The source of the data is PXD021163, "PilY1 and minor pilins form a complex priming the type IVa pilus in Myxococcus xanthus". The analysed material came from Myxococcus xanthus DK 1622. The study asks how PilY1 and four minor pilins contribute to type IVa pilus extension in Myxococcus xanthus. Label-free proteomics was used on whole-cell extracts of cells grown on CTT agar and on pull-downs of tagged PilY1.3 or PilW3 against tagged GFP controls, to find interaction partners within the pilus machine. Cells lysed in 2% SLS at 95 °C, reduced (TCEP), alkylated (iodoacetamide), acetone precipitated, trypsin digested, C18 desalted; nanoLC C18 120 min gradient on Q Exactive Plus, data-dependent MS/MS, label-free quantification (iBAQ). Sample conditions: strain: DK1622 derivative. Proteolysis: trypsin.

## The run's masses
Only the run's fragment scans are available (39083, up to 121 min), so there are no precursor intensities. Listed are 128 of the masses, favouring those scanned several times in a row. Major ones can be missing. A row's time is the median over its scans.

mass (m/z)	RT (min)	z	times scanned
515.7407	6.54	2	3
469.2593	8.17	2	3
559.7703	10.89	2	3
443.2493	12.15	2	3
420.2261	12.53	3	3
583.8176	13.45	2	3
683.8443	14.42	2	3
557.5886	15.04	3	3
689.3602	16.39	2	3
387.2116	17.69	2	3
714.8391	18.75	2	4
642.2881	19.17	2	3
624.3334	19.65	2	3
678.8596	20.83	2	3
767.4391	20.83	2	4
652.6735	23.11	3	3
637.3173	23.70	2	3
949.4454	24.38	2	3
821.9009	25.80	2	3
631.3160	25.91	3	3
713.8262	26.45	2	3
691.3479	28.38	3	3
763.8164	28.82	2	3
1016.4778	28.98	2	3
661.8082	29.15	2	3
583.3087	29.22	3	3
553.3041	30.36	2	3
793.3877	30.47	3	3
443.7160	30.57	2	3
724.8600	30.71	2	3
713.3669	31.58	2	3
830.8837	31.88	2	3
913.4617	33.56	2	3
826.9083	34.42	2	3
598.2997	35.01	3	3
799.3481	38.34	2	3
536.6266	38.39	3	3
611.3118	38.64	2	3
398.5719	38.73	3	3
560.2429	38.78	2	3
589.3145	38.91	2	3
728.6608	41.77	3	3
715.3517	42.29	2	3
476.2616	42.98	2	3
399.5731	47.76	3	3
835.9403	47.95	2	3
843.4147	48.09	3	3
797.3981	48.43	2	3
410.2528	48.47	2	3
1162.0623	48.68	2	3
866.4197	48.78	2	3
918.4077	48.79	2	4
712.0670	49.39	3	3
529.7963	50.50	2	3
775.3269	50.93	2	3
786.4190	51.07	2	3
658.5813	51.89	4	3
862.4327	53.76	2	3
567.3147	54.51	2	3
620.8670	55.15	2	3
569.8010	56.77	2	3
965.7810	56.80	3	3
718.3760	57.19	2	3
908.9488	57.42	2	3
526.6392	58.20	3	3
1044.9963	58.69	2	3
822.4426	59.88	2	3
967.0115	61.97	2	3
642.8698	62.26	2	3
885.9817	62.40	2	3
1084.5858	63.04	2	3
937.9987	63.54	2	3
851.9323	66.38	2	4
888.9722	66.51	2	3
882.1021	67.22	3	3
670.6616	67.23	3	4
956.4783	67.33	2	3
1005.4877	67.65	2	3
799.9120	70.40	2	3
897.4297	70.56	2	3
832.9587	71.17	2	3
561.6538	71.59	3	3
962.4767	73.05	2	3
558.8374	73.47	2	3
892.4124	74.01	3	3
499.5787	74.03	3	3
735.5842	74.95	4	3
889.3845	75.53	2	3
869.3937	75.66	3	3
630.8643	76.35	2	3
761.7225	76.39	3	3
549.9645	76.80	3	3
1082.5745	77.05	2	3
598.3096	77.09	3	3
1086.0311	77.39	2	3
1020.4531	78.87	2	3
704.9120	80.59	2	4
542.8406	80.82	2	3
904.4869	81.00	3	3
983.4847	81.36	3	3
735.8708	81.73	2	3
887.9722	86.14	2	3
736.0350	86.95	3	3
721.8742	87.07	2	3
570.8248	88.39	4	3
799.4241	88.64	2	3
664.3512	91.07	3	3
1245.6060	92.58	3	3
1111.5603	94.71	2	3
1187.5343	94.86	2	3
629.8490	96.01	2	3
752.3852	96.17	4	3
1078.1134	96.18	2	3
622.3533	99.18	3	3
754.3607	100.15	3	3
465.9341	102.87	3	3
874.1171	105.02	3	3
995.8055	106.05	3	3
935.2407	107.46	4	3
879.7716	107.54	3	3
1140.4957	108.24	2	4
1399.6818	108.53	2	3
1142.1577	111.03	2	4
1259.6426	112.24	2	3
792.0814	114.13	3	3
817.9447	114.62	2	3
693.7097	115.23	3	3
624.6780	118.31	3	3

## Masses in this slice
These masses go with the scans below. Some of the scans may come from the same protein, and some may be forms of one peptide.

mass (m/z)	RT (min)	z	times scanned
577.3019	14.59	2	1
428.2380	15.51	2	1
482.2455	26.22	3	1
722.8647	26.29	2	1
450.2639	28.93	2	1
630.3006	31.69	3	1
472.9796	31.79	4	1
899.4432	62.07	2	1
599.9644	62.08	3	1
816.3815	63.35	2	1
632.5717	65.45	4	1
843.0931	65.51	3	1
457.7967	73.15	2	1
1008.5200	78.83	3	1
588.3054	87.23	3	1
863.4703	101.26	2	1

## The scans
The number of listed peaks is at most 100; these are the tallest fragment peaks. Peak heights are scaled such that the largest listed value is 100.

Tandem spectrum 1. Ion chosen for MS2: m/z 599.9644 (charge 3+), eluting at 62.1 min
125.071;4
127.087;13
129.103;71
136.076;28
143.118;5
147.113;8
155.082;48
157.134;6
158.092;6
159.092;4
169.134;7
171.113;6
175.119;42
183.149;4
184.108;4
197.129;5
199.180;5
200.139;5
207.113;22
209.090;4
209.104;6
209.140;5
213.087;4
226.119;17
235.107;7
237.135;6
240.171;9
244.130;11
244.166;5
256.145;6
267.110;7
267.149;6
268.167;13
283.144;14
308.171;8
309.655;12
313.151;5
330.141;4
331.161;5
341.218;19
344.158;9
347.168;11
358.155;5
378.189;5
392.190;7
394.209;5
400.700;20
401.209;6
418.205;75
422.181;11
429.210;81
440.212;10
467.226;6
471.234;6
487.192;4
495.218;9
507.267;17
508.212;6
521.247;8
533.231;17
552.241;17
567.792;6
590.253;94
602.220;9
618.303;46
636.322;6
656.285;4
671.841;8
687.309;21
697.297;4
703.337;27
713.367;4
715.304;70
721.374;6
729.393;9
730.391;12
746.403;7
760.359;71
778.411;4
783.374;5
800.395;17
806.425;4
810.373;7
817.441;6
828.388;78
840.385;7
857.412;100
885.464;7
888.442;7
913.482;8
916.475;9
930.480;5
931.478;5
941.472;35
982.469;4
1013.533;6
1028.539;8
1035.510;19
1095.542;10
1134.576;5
Match: LDEHGYILPGLGDAGDR (0.99)
Source protein: Uracil phosphoribosyltransferase (upp, Q1DG16)
Marked peaks: 127.09 int(PG-28), 136.08 Imm-Y, 143.12 int(GL-28), 155.08 int(PG), 158.09 y1-17, 171.11 int(GL), 175.12 y1, 267.11 int(EH), 268.17 int(LPG), 330.14 y3-17, 347.17 y3, 418.21 y4, 429.21 y9(2+), 440.21 int(PGLGD), 467.23 a4, 471.23 int(HGYI), 487.19 int(EHGY), 495.22 b4, 533.23 y5, 552.24 b5, 590.25 y6, 687.31 a6, 697.30 b6-18, 703.34 y7, 715.30 b6, 760.36 y8, 800.40 a7, 810.37 b7-18, 828.39 b7, 840.39 y9-17, 857.41 y9, 913.48 a8, 941.47 b8, 1095.54 b10
Probable second peptide in the scan: DKSFFGTGLVAHVSMAKPVC(cam)SR/4 at m/z 599.31, with 244.13 b2, 331.16 b3, 422.18 y3, 521.25 y4, 618.30 y5, 1035.51 y9, 1134.58 y10

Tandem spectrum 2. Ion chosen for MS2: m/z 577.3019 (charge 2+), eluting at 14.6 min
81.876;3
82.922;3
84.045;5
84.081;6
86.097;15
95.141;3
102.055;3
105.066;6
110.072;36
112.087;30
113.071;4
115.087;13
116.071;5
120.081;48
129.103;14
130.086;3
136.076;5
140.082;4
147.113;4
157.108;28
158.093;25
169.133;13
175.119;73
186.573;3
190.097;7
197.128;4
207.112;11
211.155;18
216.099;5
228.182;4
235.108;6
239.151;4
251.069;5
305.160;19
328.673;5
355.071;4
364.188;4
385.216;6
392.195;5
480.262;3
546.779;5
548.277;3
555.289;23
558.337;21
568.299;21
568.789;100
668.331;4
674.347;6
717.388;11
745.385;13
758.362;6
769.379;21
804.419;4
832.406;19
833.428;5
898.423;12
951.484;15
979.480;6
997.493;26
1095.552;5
Match: RVETSTASFR (0.99)
Source protein: Uracil phosphoribosyltransferase (upp, Q1DG16)
Marked peaks: 84.05 Imm-E-18, 102.06 Imm-E, 112.09 Imm-R-17, 120.08 Imm-F, 157.11 y1-18, 158.09 y1-17, 175.12 y1, 207.11 int(SF-28), 228.18 a2, 235.11 int(SF), 239.15 b2-17, 305.16 y2-17, 328.67 b6-18(2+), 364.19 b7-18(2+), 385.22 b3, 392.20 y3-17, 480.26 y4, 555.29 b5-18, 568.30 parent-18(2+), 568.79 parent-17(2+), 668.33 y6, 674.35 b6, 717.39 a7, 745.39 b7, 769.38 y7, 804.42 a8, 832.41 b8, 898.42 y8, 951.48 a9, 979.48 b9, 997.49 y9

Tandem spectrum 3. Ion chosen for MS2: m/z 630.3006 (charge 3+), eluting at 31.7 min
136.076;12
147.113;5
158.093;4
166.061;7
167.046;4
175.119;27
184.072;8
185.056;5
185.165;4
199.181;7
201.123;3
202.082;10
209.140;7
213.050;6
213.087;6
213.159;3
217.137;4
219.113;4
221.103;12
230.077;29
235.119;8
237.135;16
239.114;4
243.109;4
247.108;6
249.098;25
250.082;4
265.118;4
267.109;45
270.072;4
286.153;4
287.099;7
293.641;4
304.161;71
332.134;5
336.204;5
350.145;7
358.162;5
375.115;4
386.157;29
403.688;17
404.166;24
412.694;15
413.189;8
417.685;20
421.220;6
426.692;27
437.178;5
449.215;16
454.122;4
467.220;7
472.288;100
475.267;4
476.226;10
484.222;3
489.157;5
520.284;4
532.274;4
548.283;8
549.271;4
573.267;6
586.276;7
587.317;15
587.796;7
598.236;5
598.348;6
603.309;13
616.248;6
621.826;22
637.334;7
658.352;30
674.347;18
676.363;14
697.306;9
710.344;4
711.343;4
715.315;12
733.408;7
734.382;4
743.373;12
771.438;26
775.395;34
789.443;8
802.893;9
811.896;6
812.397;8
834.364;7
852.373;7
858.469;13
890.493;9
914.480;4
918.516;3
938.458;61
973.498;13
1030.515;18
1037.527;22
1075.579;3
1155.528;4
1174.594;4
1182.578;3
Match: EHHPDVHVYTAAIDER (0.99)
Source protein: Uracil phosphoribosyltransferase (upp, Q1DG16)
Marked peaks: 136.08 Imm-Y, 158.09 y1-17, 175.12 y1, 209.14 int(VH-28), 213.09 int(PD), 235.12 int(HP), 237.14 int(VH), 239.11 a2, 247.11 int(YT-18), 249.10 b2-18, 265.12 int(YT), 267.11 b2, 286.15 y2-18, 304.16 y2, 336.20 int(VHV), 350.15 int(HPD), 358.16 b6(2+), 386.16 b3-18, 404.17 b3, 417.69 b7-18(2+), 426.69 b7(2+), 449.22 int(HPDV), 467.22 b8-18(2+), 476.23 b8(2+), 532.27 y4, 548.28 int(PDVHV), 587.80 y10(2+), 598.24 b5-18, 603.31 y5, 616.25 b5, 637.33 y11(2+), 674.35 y6, 697.31 b6-18, 711.34 int(PDVHVY), 715.32 b6, 743.37 y13(2+), 775.40 y7, 802.89 y14-18(2+), 811.90 y14(2+), 812.40 y14(2+) isotope, 834.36 b7-18, 852.37 b7, 938.46 y8, 1037.53 y9, 1174.59 y10
Probable second peptide in the scan: QGGQTLSETLAR/2 at m/z 630.83, with 243.11 b3, 676.36 y6, 789.44 y7, 890.49 y8, 1075.58 y10

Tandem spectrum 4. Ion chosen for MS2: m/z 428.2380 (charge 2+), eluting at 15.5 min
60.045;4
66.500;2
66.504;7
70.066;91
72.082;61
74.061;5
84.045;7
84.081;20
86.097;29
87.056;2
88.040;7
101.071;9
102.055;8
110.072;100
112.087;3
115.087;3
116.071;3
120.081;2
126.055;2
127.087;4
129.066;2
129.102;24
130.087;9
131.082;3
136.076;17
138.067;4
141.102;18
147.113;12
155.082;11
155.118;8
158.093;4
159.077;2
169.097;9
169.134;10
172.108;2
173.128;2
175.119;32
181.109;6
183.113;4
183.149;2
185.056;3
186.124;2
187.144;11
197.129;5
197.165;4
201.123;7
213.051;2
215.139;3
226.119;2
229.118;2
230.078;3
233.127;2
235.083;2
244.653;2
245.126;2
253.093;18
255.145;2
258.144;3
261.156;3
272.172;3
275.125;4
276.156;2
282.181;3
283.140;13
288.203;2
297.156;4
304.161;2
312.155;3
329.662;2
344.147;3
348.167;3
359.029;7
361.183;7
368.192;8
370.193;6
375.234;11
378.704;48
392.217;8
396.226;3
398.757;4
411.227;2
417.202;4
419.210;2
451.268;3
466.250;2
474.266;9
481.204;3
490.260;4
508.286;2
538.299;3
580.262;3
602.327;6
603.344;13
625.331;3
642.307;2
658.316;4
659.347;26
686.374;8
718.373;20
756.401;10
Match: VPGQLADR (0.99)
Source protein: Uracil phosphoribosyltransferase (upp, Q1DG16)
Marked peaks: 70.07 Imm-P, 72.08 Imm-V, 84.05 Imm-Q-17, 86.10 Imm-L/I, 88.04 Imm-D, 101.07 Imm-Q, 112.09 Imm-R-17, 158.09 y1-17, 169.13 a2, 175.12 y1, 197.13 b2, 283.14 int(PGQ), 361.18 y3, 370.19 y7-17(2+), 378.70 y7(2+), 396.23 int(PGQL), 474.27 y4, 602.33 y5, 659.35 y6, 756.40 y7
Probable second peptide in the scan: HDLDLSR/2 at m/z 428.22, with 253.09 b2, 375.23 y3, 481.20 b4, 490.26 y4, 603.34 y5, 718.37 y6

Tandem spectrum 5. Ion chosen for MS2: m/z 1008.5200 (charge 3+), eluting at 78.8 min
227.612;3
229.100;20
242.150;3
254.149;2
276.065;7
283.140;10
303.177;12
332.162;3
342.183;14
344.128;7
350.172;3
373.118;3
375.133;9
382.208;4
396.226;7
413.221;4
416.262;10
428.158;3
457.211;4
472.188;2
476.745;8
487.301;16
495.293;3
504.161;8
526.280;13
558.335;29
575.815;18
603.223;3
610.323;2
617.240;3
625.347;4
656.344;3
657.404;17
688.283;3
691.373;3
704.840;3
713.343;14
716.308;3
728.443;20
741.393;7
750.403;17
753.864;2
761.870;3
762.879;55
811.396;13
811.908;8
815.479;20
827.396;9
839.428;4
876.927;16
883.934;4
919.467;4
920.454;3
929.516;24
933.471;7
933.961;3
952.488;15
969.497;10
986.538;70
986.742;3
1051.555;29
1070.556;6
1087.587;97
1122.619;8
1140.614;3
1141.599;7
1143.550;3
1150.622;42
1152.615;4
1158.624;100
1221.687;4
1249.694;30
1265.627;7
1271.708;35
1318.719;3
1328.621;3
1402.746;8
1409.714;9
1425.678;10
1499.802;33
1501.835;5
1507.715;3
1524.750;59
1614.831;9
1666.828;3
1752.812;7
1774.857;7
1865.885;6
Match: VPGQLADRDVVVC(cam)DPMLATGNSAVAALQR (0.99)
Source protein: Uracil phosphoribosyltransferase (upp, Q1DG16)
Marked peaks: 229.10 int(PM), 242.15 int(QL), 254.15 b3, 276.07 int(C(cam)D), 283.14 int(PGQ), 303.18 y2, 342.18 int(PML), 344.13 int(DPM), 373.12 int(C(cam)DP), 375.13 int(VC(cam)D), 382.21 b4, 396.23 int(PGQL), 413.22 int(PMLA), 416.26 y3, 457.21 int(DPML), 472.19 int(VC(cam)DP), 476.75 b9(2+), 487.30 y4, 495.29 b5, 504.16 int(C(cam)DPM), 526.28 b10(2+), 558.34 y5, 575.82 b11(2+), 625.35 b12(2+), 657.40 y6, 728.44 y7, 741.39 y15-18(2+), 750.40 y15(2+), 762.88 b14(2+), 811.40 b15(2+), 815.48 y8, 876.93 b16(2+), 929.52 y9, 933.47 b17(2+), 952.49 b9, 986.54 y10, 1051.56 b10, 1070.56 y11-17, 1087.59 y11, 1140.61 y12-18, 1141.60 y12-17, 1150.62 b11, 1158.62 y12, 1249.69 b12, 1271.71 y13, 1402.75 y14, 1409.71 b13, 1499.80 y15, 1507.72 b14-17, 1524.75 b14, 1614.83 y16, 1774.86 y17

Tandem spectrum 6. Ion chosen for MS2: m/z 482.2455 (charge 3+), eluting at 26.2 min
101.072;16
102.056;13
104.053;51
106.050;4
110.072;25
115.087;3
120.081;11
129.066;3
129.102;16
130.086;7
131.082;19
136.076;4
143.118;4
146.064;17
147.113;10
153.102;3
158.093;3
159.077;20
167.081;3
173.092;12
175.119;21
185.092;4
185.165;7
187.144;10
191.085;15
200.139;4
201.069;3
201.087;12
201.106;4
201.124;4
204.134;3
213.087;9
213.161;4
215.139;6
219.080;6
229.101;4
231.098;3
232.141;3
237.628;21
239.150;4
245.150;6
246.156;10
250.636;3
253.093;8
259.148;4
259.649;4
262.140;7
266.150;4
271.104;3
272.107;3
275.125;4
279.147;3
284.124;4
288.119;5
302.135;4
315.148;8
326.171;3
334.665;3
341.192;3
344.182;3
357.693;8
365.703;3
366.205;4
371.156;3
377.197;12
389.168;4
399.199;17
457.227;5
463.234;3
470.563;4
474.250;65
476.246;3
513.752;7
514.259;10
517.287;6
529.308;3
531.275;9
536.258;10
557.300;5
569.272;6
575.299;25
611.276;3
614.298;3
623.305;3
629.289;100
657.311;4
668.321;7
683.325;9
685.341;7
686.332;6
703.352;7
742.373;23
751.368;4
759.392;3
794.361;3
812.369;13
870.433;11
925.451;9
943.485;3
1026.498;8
Match: VREEDIQTPMAR (0.99)
Source protein: Uracil phosphoribosyltransferase (upp, Q1DG16)
Marked peaks: 101.07 Imm-Q, 102.06 Imm-E, 104.05 Imm-M, 158.09 y1-17, 175.12 y1, 201.11 int(PM-28), 229.10 int(PM), 237.63 y4(2+), 239.15 b2-17, 246.16 y2, 279.15 y5-18(2+), 315.15 b5(2+), 377.20 y3, 457.23 y4-17, 474.25 y4, 476.25 parent-18(3+), 514.26 b4, 575.30 y5, 611.28 b5-18, 629.29 b5, 685.34 y6-18, 686.33 y6-17, 703.35 y6, 742.37 b6, 870.43 b7

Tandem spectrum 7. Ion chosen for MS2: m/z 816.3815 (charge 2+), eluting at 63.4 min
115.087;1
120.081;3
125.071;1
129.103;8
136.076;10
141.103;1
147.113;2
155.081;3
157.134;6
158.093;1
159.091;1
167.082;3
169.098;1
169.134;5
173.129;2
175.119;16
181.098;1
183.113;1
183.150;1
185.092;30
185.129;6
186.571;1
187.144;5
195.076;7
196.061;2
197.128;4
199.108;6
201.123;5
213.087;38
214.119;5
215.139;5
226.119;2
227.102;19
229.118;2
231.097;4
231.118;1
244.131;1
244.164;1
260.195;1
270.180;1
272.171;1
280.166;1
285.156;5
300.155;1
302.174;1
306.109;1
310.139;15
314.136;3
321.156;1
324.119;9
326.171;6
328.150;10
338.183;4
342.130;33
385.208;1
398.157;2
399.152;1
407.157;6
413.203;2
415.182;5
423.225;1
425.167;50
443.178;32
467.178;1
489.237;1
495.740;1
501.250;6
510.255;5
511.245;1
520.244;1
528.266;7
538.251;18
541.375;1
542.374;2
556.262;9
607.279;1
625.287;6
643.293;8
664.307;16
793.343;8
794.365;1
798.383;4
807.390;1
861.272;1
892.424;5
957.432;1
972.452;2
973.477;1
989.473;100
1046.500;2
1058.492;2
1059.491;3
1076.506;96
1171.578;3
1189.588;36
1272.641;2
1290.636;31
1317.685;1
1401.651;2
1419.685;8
Match: DPETLSPVEYYYR (0.99)
Source protein: Uracil phosphoribosyltransferase (upp, Q1DG16)
Marked peaks: 136.08 Imm-Y, 158.09 y1-17, 169.13 int(PV-28), 173.13 int(LS-28), 175.12 y1, 183.11 int(LS-18), 185.09 a2, 187.14 int(TL-28), 195.08 b2-18, 197.13 int(PV), 199.11 int(PE-28), 201.12 int(LS), 213.09 b2, 215.14 int(TL), 227.10 int(PE), 229.12 int(VE), 231.10 int(ET), 302.17 int(TLS), 310.14 int(PET-18), 314.14 a3, 321.16 y2-17, 324.12 b3-18, 326.17 int(PVE), 328.15 int(PET), 338.18 y2, 342.13 b3, 413.20 int(SPVE), 415.18 a4, 425.17 b4-18, 443.18 b4, 489.24 int(PVEY), 501.25 y3, 528.27 a5, 538.25 b5-18, 556.26 b5, 625.29 b6-18, 643.29 b6, 664.31 y4, 892.42 y6, 972.45 y7-17, 989.47 y7, 1058.49 y8-18, 1076.51 y8, 1171.58 y9-18, 1189.59 y9, 1290.64 y10, 1419.69 y11

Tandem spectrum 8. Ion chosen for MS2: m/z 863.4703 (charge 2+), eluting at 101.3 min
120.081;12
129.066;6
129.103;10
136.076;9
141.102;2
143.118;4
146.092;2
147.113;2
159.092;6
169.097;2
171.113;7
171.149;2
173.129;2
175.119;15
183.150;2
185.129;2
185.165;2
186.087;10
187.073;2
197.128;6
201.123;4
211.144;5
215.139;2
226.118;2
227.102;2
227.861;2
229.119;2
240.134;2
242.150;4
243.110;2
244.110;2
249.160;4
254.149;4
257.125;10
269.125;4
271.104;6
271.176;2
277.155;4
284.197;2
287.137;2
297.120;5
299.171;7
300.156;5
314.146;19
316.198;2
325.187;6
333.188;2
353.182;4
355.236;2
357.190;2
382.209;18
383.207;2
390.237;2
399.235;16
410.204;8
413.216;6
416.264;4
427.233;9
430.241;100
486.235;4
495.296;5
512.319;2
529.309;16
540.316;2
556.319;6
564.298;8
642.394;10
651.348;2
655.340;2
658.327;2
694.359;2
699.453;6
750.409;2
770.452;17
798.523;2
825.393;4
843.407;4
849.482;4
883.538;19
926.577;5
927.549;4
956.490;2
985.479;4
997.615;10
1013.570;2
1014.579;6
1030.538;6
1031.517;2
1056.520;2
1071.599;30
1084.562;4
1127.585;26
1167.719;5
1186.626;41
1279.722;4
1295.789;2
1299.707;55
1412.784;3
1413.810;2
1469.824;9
Match: AGQGILDGMLQLVPSAR (0.99)
Source protein: Uracil phosphoribosyltransferase (upp, Q1DG16)
Marked peaks: 129.07 b2, 143.12 int(GI-28), 171.11 int(GI), 175.12 y1, 186.09 int(GQ), 197.13 int(VP), 201.12 int(LD-28), 229.12 int(LD), 242.15 int(LQ), 243.11 int(GQG), 257.13 b3, 284.20 int(GIL), 297.12 b4-17, 299.17 int(QGI), 314.15 b4, 333.19 y3, 355.24 int(LQL), 399.24 a5, 410.20 b5-17, 413.22 y4-17, 427.23 b5, 430.24 y4, 512.32 a6, 529.31 y5, 540.32 b6, 642.39 y6, 655.34 b7, 694.36 b8-18, 770.45 y7, 825.39 b9-18, 843.41 b9, 883.54 y8, 956.49 b10, 1014.58 y9, 1071.60 y10, 1186.63 y11, 1299.71 y12, 1412.78 y13, 1469.82 y14

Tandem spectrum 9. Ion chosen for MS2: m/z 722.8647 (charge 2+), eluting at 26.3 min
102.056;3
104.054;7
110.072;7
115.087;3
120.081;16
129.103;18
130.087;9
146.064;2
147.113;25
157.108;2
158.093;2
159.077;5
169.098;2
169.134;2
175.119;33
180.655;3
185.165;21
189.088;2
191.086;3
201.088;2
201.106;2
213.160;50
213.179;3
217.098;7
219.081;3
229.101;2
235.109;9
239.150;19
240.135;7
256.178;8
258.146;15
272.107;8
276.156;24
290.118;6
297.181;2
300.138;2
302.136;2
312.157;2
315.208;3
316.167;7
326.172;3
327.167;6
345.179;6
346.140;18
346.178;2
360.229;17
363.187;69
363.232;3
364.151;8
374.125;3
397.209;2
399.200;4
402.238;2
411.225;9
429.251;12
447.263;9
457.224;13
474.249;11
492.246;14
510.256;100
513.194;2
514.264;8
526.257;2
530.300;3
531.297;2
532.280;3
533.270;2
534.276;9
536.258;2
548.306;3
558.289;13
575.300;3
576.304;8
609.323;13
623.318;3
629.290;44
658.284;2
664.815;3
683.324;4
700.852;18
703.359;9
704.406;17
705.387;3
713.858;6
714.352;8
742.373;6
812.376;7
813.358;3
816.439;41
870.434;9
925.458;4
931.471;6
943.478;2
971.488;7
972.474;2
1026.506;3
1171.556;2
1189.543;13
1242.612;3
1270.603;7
The same neutral mass as scan 6, at another charge and at about the same time. Shared peaks include that scan's b4, b5, b6, b7, y1, y4, y5 and y6.
Match: VREEDIQTPMAR (0.99)
Source protein: Uracil phosphoribosyltransferase (upp, Q1DG16)
Marked peaks: 102.06 Imm-E, 104.05 Imm-M, 157.11 y1-18, 158.09 y1-17, 175.12 y1, 239.15 b2-17, 256.18 b2, 300.14 int(PMA), 327.17 int(QTP), 457.22 y4-17, 474.25 y4, 514.26 b4, 526.26 b9-17(2+), 575.30 y5, 629.29 b5, 664.82 y11-17(2+), 703.36 y6, 713.86 parent-18(2+), 714.35 parent-17(2+), 742.37 b6, 816.44 y7, 870.43 b7, 931.47 y8, 971.49 b8, 1171.56 y10-18, 1189.54 y10, 1242.61 a11, 1270.60 b11

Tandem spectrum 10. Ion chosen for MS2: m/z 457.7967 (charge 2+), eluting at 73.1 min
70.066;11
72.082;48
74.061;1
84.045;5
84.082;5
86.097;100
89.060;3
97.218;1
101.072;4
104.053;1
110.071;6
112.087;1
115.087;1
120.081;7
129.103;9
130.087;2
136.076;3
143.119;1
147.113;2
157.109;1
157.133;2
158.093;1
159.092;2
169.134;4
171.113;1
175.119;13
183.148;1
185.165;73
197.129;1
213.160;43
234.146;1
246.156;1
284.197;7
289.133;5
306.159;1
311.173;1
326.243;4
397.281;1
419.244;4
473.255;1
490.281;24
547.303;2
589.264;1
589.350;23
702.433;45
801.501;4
Match: LVLVAIMR (0.99)
Source protein: Uracil phosphoribosyltransferase (upp, Q1DG16)
Marked peaks: 72.08 Imm-V, 86.10 Imm-L/I, 104.05 Imm-M, 112.09 Imm-R-17, 143.12 int(VA-28), 157.11 y1-18, 158.09 y1-17, 171.11 int(VA), 175.12 y1, 185.17 a2, 213.16 b2, 284.20 int(LVA), 289.13 y2-17, 306.16 y2, 326.24 b3, 397.28 int(LVAI), 419.24 y3, 473.26 y4-17, 490.28 y4, 589.35 y5, 702.43 y6, 801.50 y7

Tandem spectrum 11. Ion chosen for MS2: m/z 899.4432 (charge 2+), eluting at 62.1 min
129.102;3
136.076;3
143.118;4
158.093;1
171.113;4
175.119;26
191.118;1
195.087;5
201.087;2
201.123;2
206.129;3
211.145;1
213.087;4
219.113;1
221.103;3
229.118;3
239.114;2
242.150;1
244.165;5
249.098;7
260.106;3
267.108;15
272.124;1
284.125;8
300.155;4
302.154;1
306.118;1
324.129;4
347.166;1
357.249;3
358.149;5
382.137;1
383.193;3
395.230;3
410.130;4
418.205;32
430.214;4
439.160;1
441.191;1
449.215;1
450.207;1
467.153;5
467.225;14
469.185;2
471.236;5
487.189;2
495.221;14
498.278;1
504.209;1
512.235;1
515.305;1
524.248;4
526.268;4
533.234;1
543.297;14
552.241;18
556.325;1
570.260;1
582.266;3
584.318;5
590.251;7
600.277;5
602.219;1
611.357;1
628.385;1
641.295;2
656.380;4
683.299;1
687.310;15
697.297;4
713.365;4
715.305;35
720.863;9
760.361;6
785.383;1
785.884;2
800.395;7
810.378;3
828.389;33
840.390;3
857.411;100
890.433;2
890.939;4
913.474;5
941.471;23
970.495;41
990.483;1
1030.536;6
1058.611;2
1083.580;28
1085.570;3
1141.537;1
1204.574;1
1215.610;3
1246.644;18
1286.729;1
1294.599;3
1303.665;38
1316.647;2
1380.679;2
Same neutral mass as scan 1, at another charge and at about the same time. The peaks in common include that scan's b8, y1, y3, y4, y5, y6, y8 and y9.
Match: LDEHGYILPGLGDAGDR (0.99)
Source protein: Uracil phosphoribosyltransferase (upp, Q1DG16)
Marked peaks: 136.08 Imm-Y, 143.12 int(GL-28), 158.09 y1-17, 171.11 int(GL), 175.12 y1, 195.09 int(HG), 201.12 a2, 211.15 int(LP), 229.12 b2, 239.11 int(EH-28), 249.10 int(EH-18), 267.11 int(EH), 306.12 int(EHG-18), 324.13 int(EHG), 347.17 y3, 358.15 int(HGY), 382.14 int(DEH), 418.21 y4, 439.16 int(DEHG), 467.23 a4, 471.24 b8(2+), 495.22 b4, 524.25 a5, 533.23 y5, 552.24 b5, 590.25 y6, 687.31 a6, 697.30 b6-18, 715.31 b6, 720.86 y14(2+), 760.36 y8, 785.38 y15(2+), 785.88 y15(2+) isotope, 800.40 a7, 810.38 b7-18, 828.39 b7, 840.39 y9-17, 857.41 y9, 890.43 parent-18(2+), 913.47 a8, 941.47 b8, 970.50 y10, 1083.58 y11, 1246.64 y12, 1303.67 y13, 1380.68 b13

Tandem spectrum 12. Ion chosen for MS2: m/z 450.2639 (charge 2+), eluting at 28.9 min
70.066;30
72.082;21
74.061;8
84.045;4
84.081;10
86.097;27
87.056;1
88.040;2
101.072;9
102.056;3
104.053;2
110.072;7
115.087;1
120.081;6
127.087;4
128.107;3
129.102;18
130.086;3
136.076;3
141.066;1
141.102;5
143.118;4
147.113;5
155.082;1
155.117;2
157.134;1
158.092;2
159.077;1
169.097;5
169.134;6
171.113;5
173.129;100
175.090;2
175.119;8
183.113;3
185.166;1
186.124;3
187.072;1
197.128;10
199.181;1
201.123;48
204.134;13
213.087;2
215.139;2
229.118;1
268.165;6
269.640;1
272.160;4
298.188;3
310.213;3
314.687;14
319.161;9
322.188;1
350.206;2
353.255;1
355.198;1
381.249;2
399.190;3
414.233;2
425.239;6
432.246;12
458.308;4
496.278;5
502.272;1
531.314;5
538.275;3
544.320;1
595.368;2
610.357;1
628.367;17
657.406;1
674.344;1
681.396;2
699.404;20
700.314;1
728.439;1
Match: TVAPVLDGK (0.99)
Source protein: Uracil phosphoribosyltransferase (upp, Q1DG16)
Marked peaks: 70.07 Imm-P, 72.08 Imm-V, 74.06 a1, 84.08 Imm-K-17, 86.10 Imm-L/I, 88.04 Imm-D, 129.10 y1-18, 130.09 y1-17, 141.10 int(AP-28), 143.12 int(VA-28), 147.11 y1, 169.10 int(AP), 169.13 int(PV-28), 171.11 int(VA), 173.13 a2, 183.11 b2-18, 186.12 y2-18, 197.13 int(PV), 201.12 b2, 204.13 y2, 229.12 int(LD), 268.17 int(VAP), 272.16 b3, 310.21 int(PVL), 314.69 y6(2+), 319.16 y3, 350.21 y7(2+), 381.25 int(APVL), 414.23 y4-18, 425.24 int(PVLD), 432.25 y4, 531.31 y5, 610.36 y6-18, 628.37 y6, 681.40 y7-18, 699.40 y7

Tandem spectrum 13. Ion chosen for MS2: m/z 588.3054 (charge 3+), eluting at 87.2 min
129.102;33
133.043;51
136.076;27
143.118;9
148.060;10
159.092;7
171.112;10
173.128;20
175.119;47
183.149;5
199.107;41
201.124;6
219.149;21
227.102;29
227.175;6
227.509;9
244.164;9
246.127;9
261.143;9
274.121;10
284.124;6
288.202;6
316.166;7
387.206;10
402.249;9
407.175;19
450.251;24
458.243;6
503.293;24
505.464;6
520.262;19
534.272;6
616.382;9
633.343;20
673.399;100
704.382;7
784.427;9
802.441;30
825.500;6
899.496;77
Match: FVC(cam)LLAC(cam)PEGLTNLR (0.99)
Source protein: Uracil phosphoribosyltransferase (upp, Q1DG16)
Marked peaks: 133.04 Imm-C(cam), 143.12 int(GL-28), 171.11 int(GL), 175.12 y1, 199.11 int(PE-28), 219.15 a2, 227.10 int(PE), 227.18 int(LL), 246.13 int(C(cam)L-28), 274.12 int(C(cam)L), 284.12 int(PEG), 288.20 y2, 387.21 int(C(cam)LL), 402.25 y3, 407.18 b3, 450.25 y8(2+), 458.24 int(C(cam)LLA), 503.29 y4, 520.26 b4, 616.38 y5, 633.34 b5, 673.40 y6, 704.38 b6, 784.43 y7-18, 802.44 y7, 899.50 y8

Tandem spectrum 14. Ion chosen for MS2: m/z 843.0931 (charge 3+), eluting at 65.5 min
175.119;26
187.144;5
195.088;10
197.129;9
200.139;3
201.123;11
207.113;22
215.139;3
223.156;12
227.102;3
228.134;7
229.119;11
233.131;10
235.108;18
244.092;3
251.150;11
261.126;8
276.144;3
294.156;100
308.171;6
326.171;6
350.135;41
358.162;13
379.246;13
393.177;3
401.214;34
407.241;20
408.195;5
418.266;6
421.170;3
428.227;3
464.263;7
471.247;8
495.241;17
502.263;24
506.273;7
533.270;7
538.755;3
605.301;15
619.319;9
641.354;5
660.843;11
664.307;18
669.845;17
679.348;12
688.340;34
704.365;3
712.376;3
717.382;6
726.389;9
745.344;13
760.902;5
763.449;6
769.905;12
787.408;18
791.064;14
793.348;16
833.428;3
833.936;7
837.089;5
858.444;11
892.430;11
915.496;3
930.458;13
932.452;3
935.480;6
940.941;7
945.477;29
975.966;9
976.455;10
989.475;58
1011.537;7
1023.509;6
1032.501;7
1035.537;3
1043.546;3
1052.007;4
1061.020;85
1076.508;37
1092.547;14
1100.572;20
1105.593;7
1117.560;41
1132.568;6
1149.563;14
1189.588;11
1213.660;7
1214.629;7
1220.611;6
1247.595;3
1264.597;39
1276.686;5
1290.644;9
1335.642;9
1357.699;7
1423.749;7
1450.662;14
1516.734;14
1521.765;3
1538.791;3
Relative to scan 7, the neutral mass is about 895.51 Da heavier. Shared peaks include scan 7's y1, y4, y6, y7, y8, y9 and y10. Moved by the same mass: scan 7's b6 to 1538.79 (b14 here).
Match: VGHIGLYRDPETLSPVEYYYR (0.99)
Source protein: Uracil phosphoribosyltransferase (upp, Q1DG16)
Marked peaks: 175.12 y1, 187.14 int(TL-28), 195.09 int(GH), 197.13 int(PV), 201.12 int(LS), 215.14 int(TL), 223.16 int(HI-28), 227.10 int(PE), 229.12 int(VE), 251.15 int(HI), 276.14 b3-18, 294.16 b3, 308.17 int(GHI), 326.17 int(PVE), 379.25 a4, 407.24 b4, 464.26 b5, 495.24 y7(2+), 506.27 b9(2+), 538.76 y8(2+), 619.32 b11(2+), 660.84 b12-18(2+), 664.31 y4, 669.85 b12(2+), 717.38 b13-18(2+), 726.39 b13(2+), 760.90 b14-18(2+), 769.91 b14(2+), 791.06 y19(3+), 793.35 y5, 837.09 parent-18(3+), 892.43 y6, 975.97 y15(2+), 989.48 y7, 1011.54 b9, 1023.51 y16-18(2+), 1032.50 y16(2+), 1052.01 y17-18(2+), 1061.02 y17(2+), 1076.51 y8, 1117.56 y18(2+), 1189.59 y9, 1220.61 b11-17, 1290.64 y10, 1516.73 y12, 1521.77 b14-17, 1538.79 b14

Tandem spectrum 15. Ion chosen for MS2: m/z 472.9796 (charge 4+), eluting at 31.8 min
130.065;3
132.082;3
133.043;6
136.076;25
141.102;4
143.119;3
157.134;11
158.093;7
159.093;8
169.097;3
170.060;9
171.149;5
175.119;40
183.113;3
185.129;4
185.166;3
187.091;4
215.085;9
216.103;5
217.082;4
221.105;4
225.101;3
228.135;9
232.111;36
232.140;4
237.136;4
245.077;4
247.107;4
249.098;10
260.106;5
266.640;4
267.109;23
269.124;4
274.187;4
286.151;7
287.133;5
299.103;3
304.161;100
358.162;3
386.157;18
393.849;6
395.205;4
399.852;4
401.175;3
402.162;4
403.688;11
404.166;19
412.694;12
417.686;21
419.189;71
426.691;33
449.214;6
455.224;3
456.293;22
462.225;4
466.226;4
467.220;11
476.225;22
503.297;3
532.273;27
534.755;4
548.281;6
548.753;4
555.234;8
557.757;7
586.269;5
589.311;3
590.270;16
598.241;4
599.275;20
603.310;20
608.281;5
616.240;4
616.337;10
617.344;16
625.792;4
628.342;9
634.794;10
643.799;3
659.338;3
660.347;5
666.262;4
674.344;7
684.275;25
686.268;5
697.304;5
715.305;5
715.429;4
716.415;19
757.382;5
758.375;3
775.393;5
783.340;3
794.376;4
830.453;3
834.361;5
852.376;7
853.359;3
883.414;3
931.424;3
Same neutral mass as scan 3, in a different charge state and at about the same time. The peaks in common include that scan's b7(2+), b8(2+), y1, y2, y4, y5, y6 and y7.
Match: EHHPDVHVYTAAIDER (0.99)
Source protein: Uracil phosphoribosyltransferase (upp, Q1DG16)
Marked peaks: 136.08 Imm-Y, 157.13 int(AI-28), 158.09 y1-17, 175.12 y1, 185.13 int(AI), 217.08 int(DE-28), 237.14 int(VH), 245.08 int(DE), 249.10 b2-18, 266.64 y4(2+), 267.11 b2, 286.15 y2-18, 287.13 y2-17, 304.16 y2, 358.16 b6(2+), 386.16 b3-18, 401.18 y3-18, 402.16 y3-17, 404.17 b3, 417.69 b7-18(2+), 419.19 y3, 426.69 b7(2+), 449.21 int(HPDV), 467.22 b8-18(2+), 476.23 b8(2+), 532.27 y4, 548.28 int(PDVHV), 548.75 b9-18(2+), 557.76 b9(2+), 598.24 b5-18, 599.28 b10-18(2+), 603.31 y5, 608.28 b10(2+), 634.79 b11-18(2+), 643.80 b11(2+), 674.34 y6, 697.30 b6-18, 757.38 y7-18, 758.38 y7-17, 775.39 y7, 834.36 b7-18, 852.38 b7

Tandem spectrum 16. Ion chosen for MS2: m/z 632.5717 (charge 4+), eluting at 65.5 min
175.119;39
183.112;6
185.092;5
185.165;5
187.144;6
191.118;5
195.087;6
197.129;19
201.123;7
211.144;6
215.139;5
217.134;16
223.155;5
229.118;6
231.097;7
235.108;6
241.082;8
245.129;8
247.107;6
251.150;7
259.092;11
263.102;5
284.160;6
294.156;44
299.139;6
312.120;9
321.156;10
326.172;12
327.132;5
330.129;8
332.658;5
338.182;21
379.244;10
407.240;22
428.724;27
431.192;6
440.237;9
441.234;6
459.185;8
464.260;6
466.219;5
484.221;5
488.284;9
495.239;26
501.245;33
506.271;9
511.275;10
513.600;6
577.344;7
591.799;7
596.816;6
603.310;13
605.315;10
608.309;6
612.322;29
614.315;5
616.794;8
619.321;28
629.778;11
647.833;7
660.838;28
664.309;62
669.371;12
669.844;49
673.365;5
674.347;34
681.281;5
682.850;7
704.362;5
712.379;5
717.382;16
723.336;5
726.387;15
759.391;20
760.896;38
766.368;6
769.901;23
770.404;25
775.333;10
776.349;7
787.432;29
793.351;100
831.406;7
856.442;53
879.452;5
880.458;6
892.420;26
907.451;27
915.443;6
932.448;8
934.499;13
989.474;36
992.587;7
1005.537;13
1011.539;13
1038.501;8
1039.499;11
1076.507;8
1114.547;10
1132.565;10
The same neutral mass as scan 14, at another charge and at about the same time. The peaks in common include that scan's b14(2+), y1, y4, y5, y6, y7, y7(2+) and y8.
Match: VGHIGLYRDPETLSPVEYYYR (0.99)
Source protein: Uracil phosphoribosyltransferase (upp, Q1DG16)
Marked peaks: 175.12 y1, 183.11 int(LS-18), 185.09 int(SP), 187.14 int(TL-28), 195.09 int(GH), 197.13 int(PV), 201.12 int(LS), 215.14 int(TL), 223.16 int(HI-28), 229.12 int(VE), 231.10 int(ET), 251.15 int(HI), 284.16 int(SPV), 294.16 b3, 299.14 int(YY-28), 321.16 y2-17, 326.17 int(PVE), 327.13 int(YY), 332.66 y4(2+), 338.18 y2, 379.24 a4, 407.24 b4, 441.23 int(PETL), 464.26 b5, 484.22 y3-17, 495.24 y7(2+), 501.25 y3, 506.27 b9(2+), 513.60 b14(3+), 577.34 b6, 619.32 b11(2+), 660.84 b12-18(2+), 664.31 y4, 669.84 b12(2+), 717.38 b13-18(2+), 726.39 b13(2+), 760.90 b14-18(2+), 769.90 b14(2+), 770.40 b14(2+) isotope, 793.35 y5, 892.42 y6, 989.47 y7, 1011.54 b9, 1076.51 y8

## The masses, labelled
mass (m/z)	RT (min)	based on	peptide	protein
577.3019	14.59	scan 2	RVETSTASFR	upp
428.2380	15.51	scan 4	VPGQLADR	upp
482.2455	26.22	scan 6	VREEDIQTPMAR	upp
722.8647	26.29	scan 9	VREEDIQTPMAR	upp
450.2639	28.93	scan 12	TVAPVLDGK	upp
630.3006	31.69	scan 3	EHHPDVHVYTAAIDER	upp
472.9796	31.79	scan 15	EHHPDVHVYTAAIDER	upp
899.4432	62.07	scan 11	LDEHGYILPGLGDAGDR	upp
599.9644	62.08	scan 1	LDEHGYILPGLGDAGDR	upp
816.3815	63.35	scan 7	DPETLSPVEYYYR	upp
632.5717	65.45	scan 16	VGHIGLYRDPETLSPVEYYYR	upp
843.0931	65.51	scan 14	VGHIGLYRDPETLSPVEYYYR	upp
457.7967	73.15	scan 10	LVLVAIMR	upp
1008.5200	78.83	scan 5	VPGQLADRDVVVC(cam)DPMLATGNSAVAALQR	upp
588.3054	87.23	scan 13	FVC(cam)LLAC(cam)PEGLTNLR	upp
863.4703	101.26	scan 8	AGQGILDGMLQLVPSAR	upp

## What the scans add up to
- Scans 1, 2, 3, 4, 5, 6, 7, 8, 9, 10, 11, 12, 13, 14, 15 and 16: 12 peptides of Uracil phosphoribosyltransferase (upp, Q1DG16). These scans cover residues 23-32, 52-72, 74-148 and 159-206 of its 211 residues.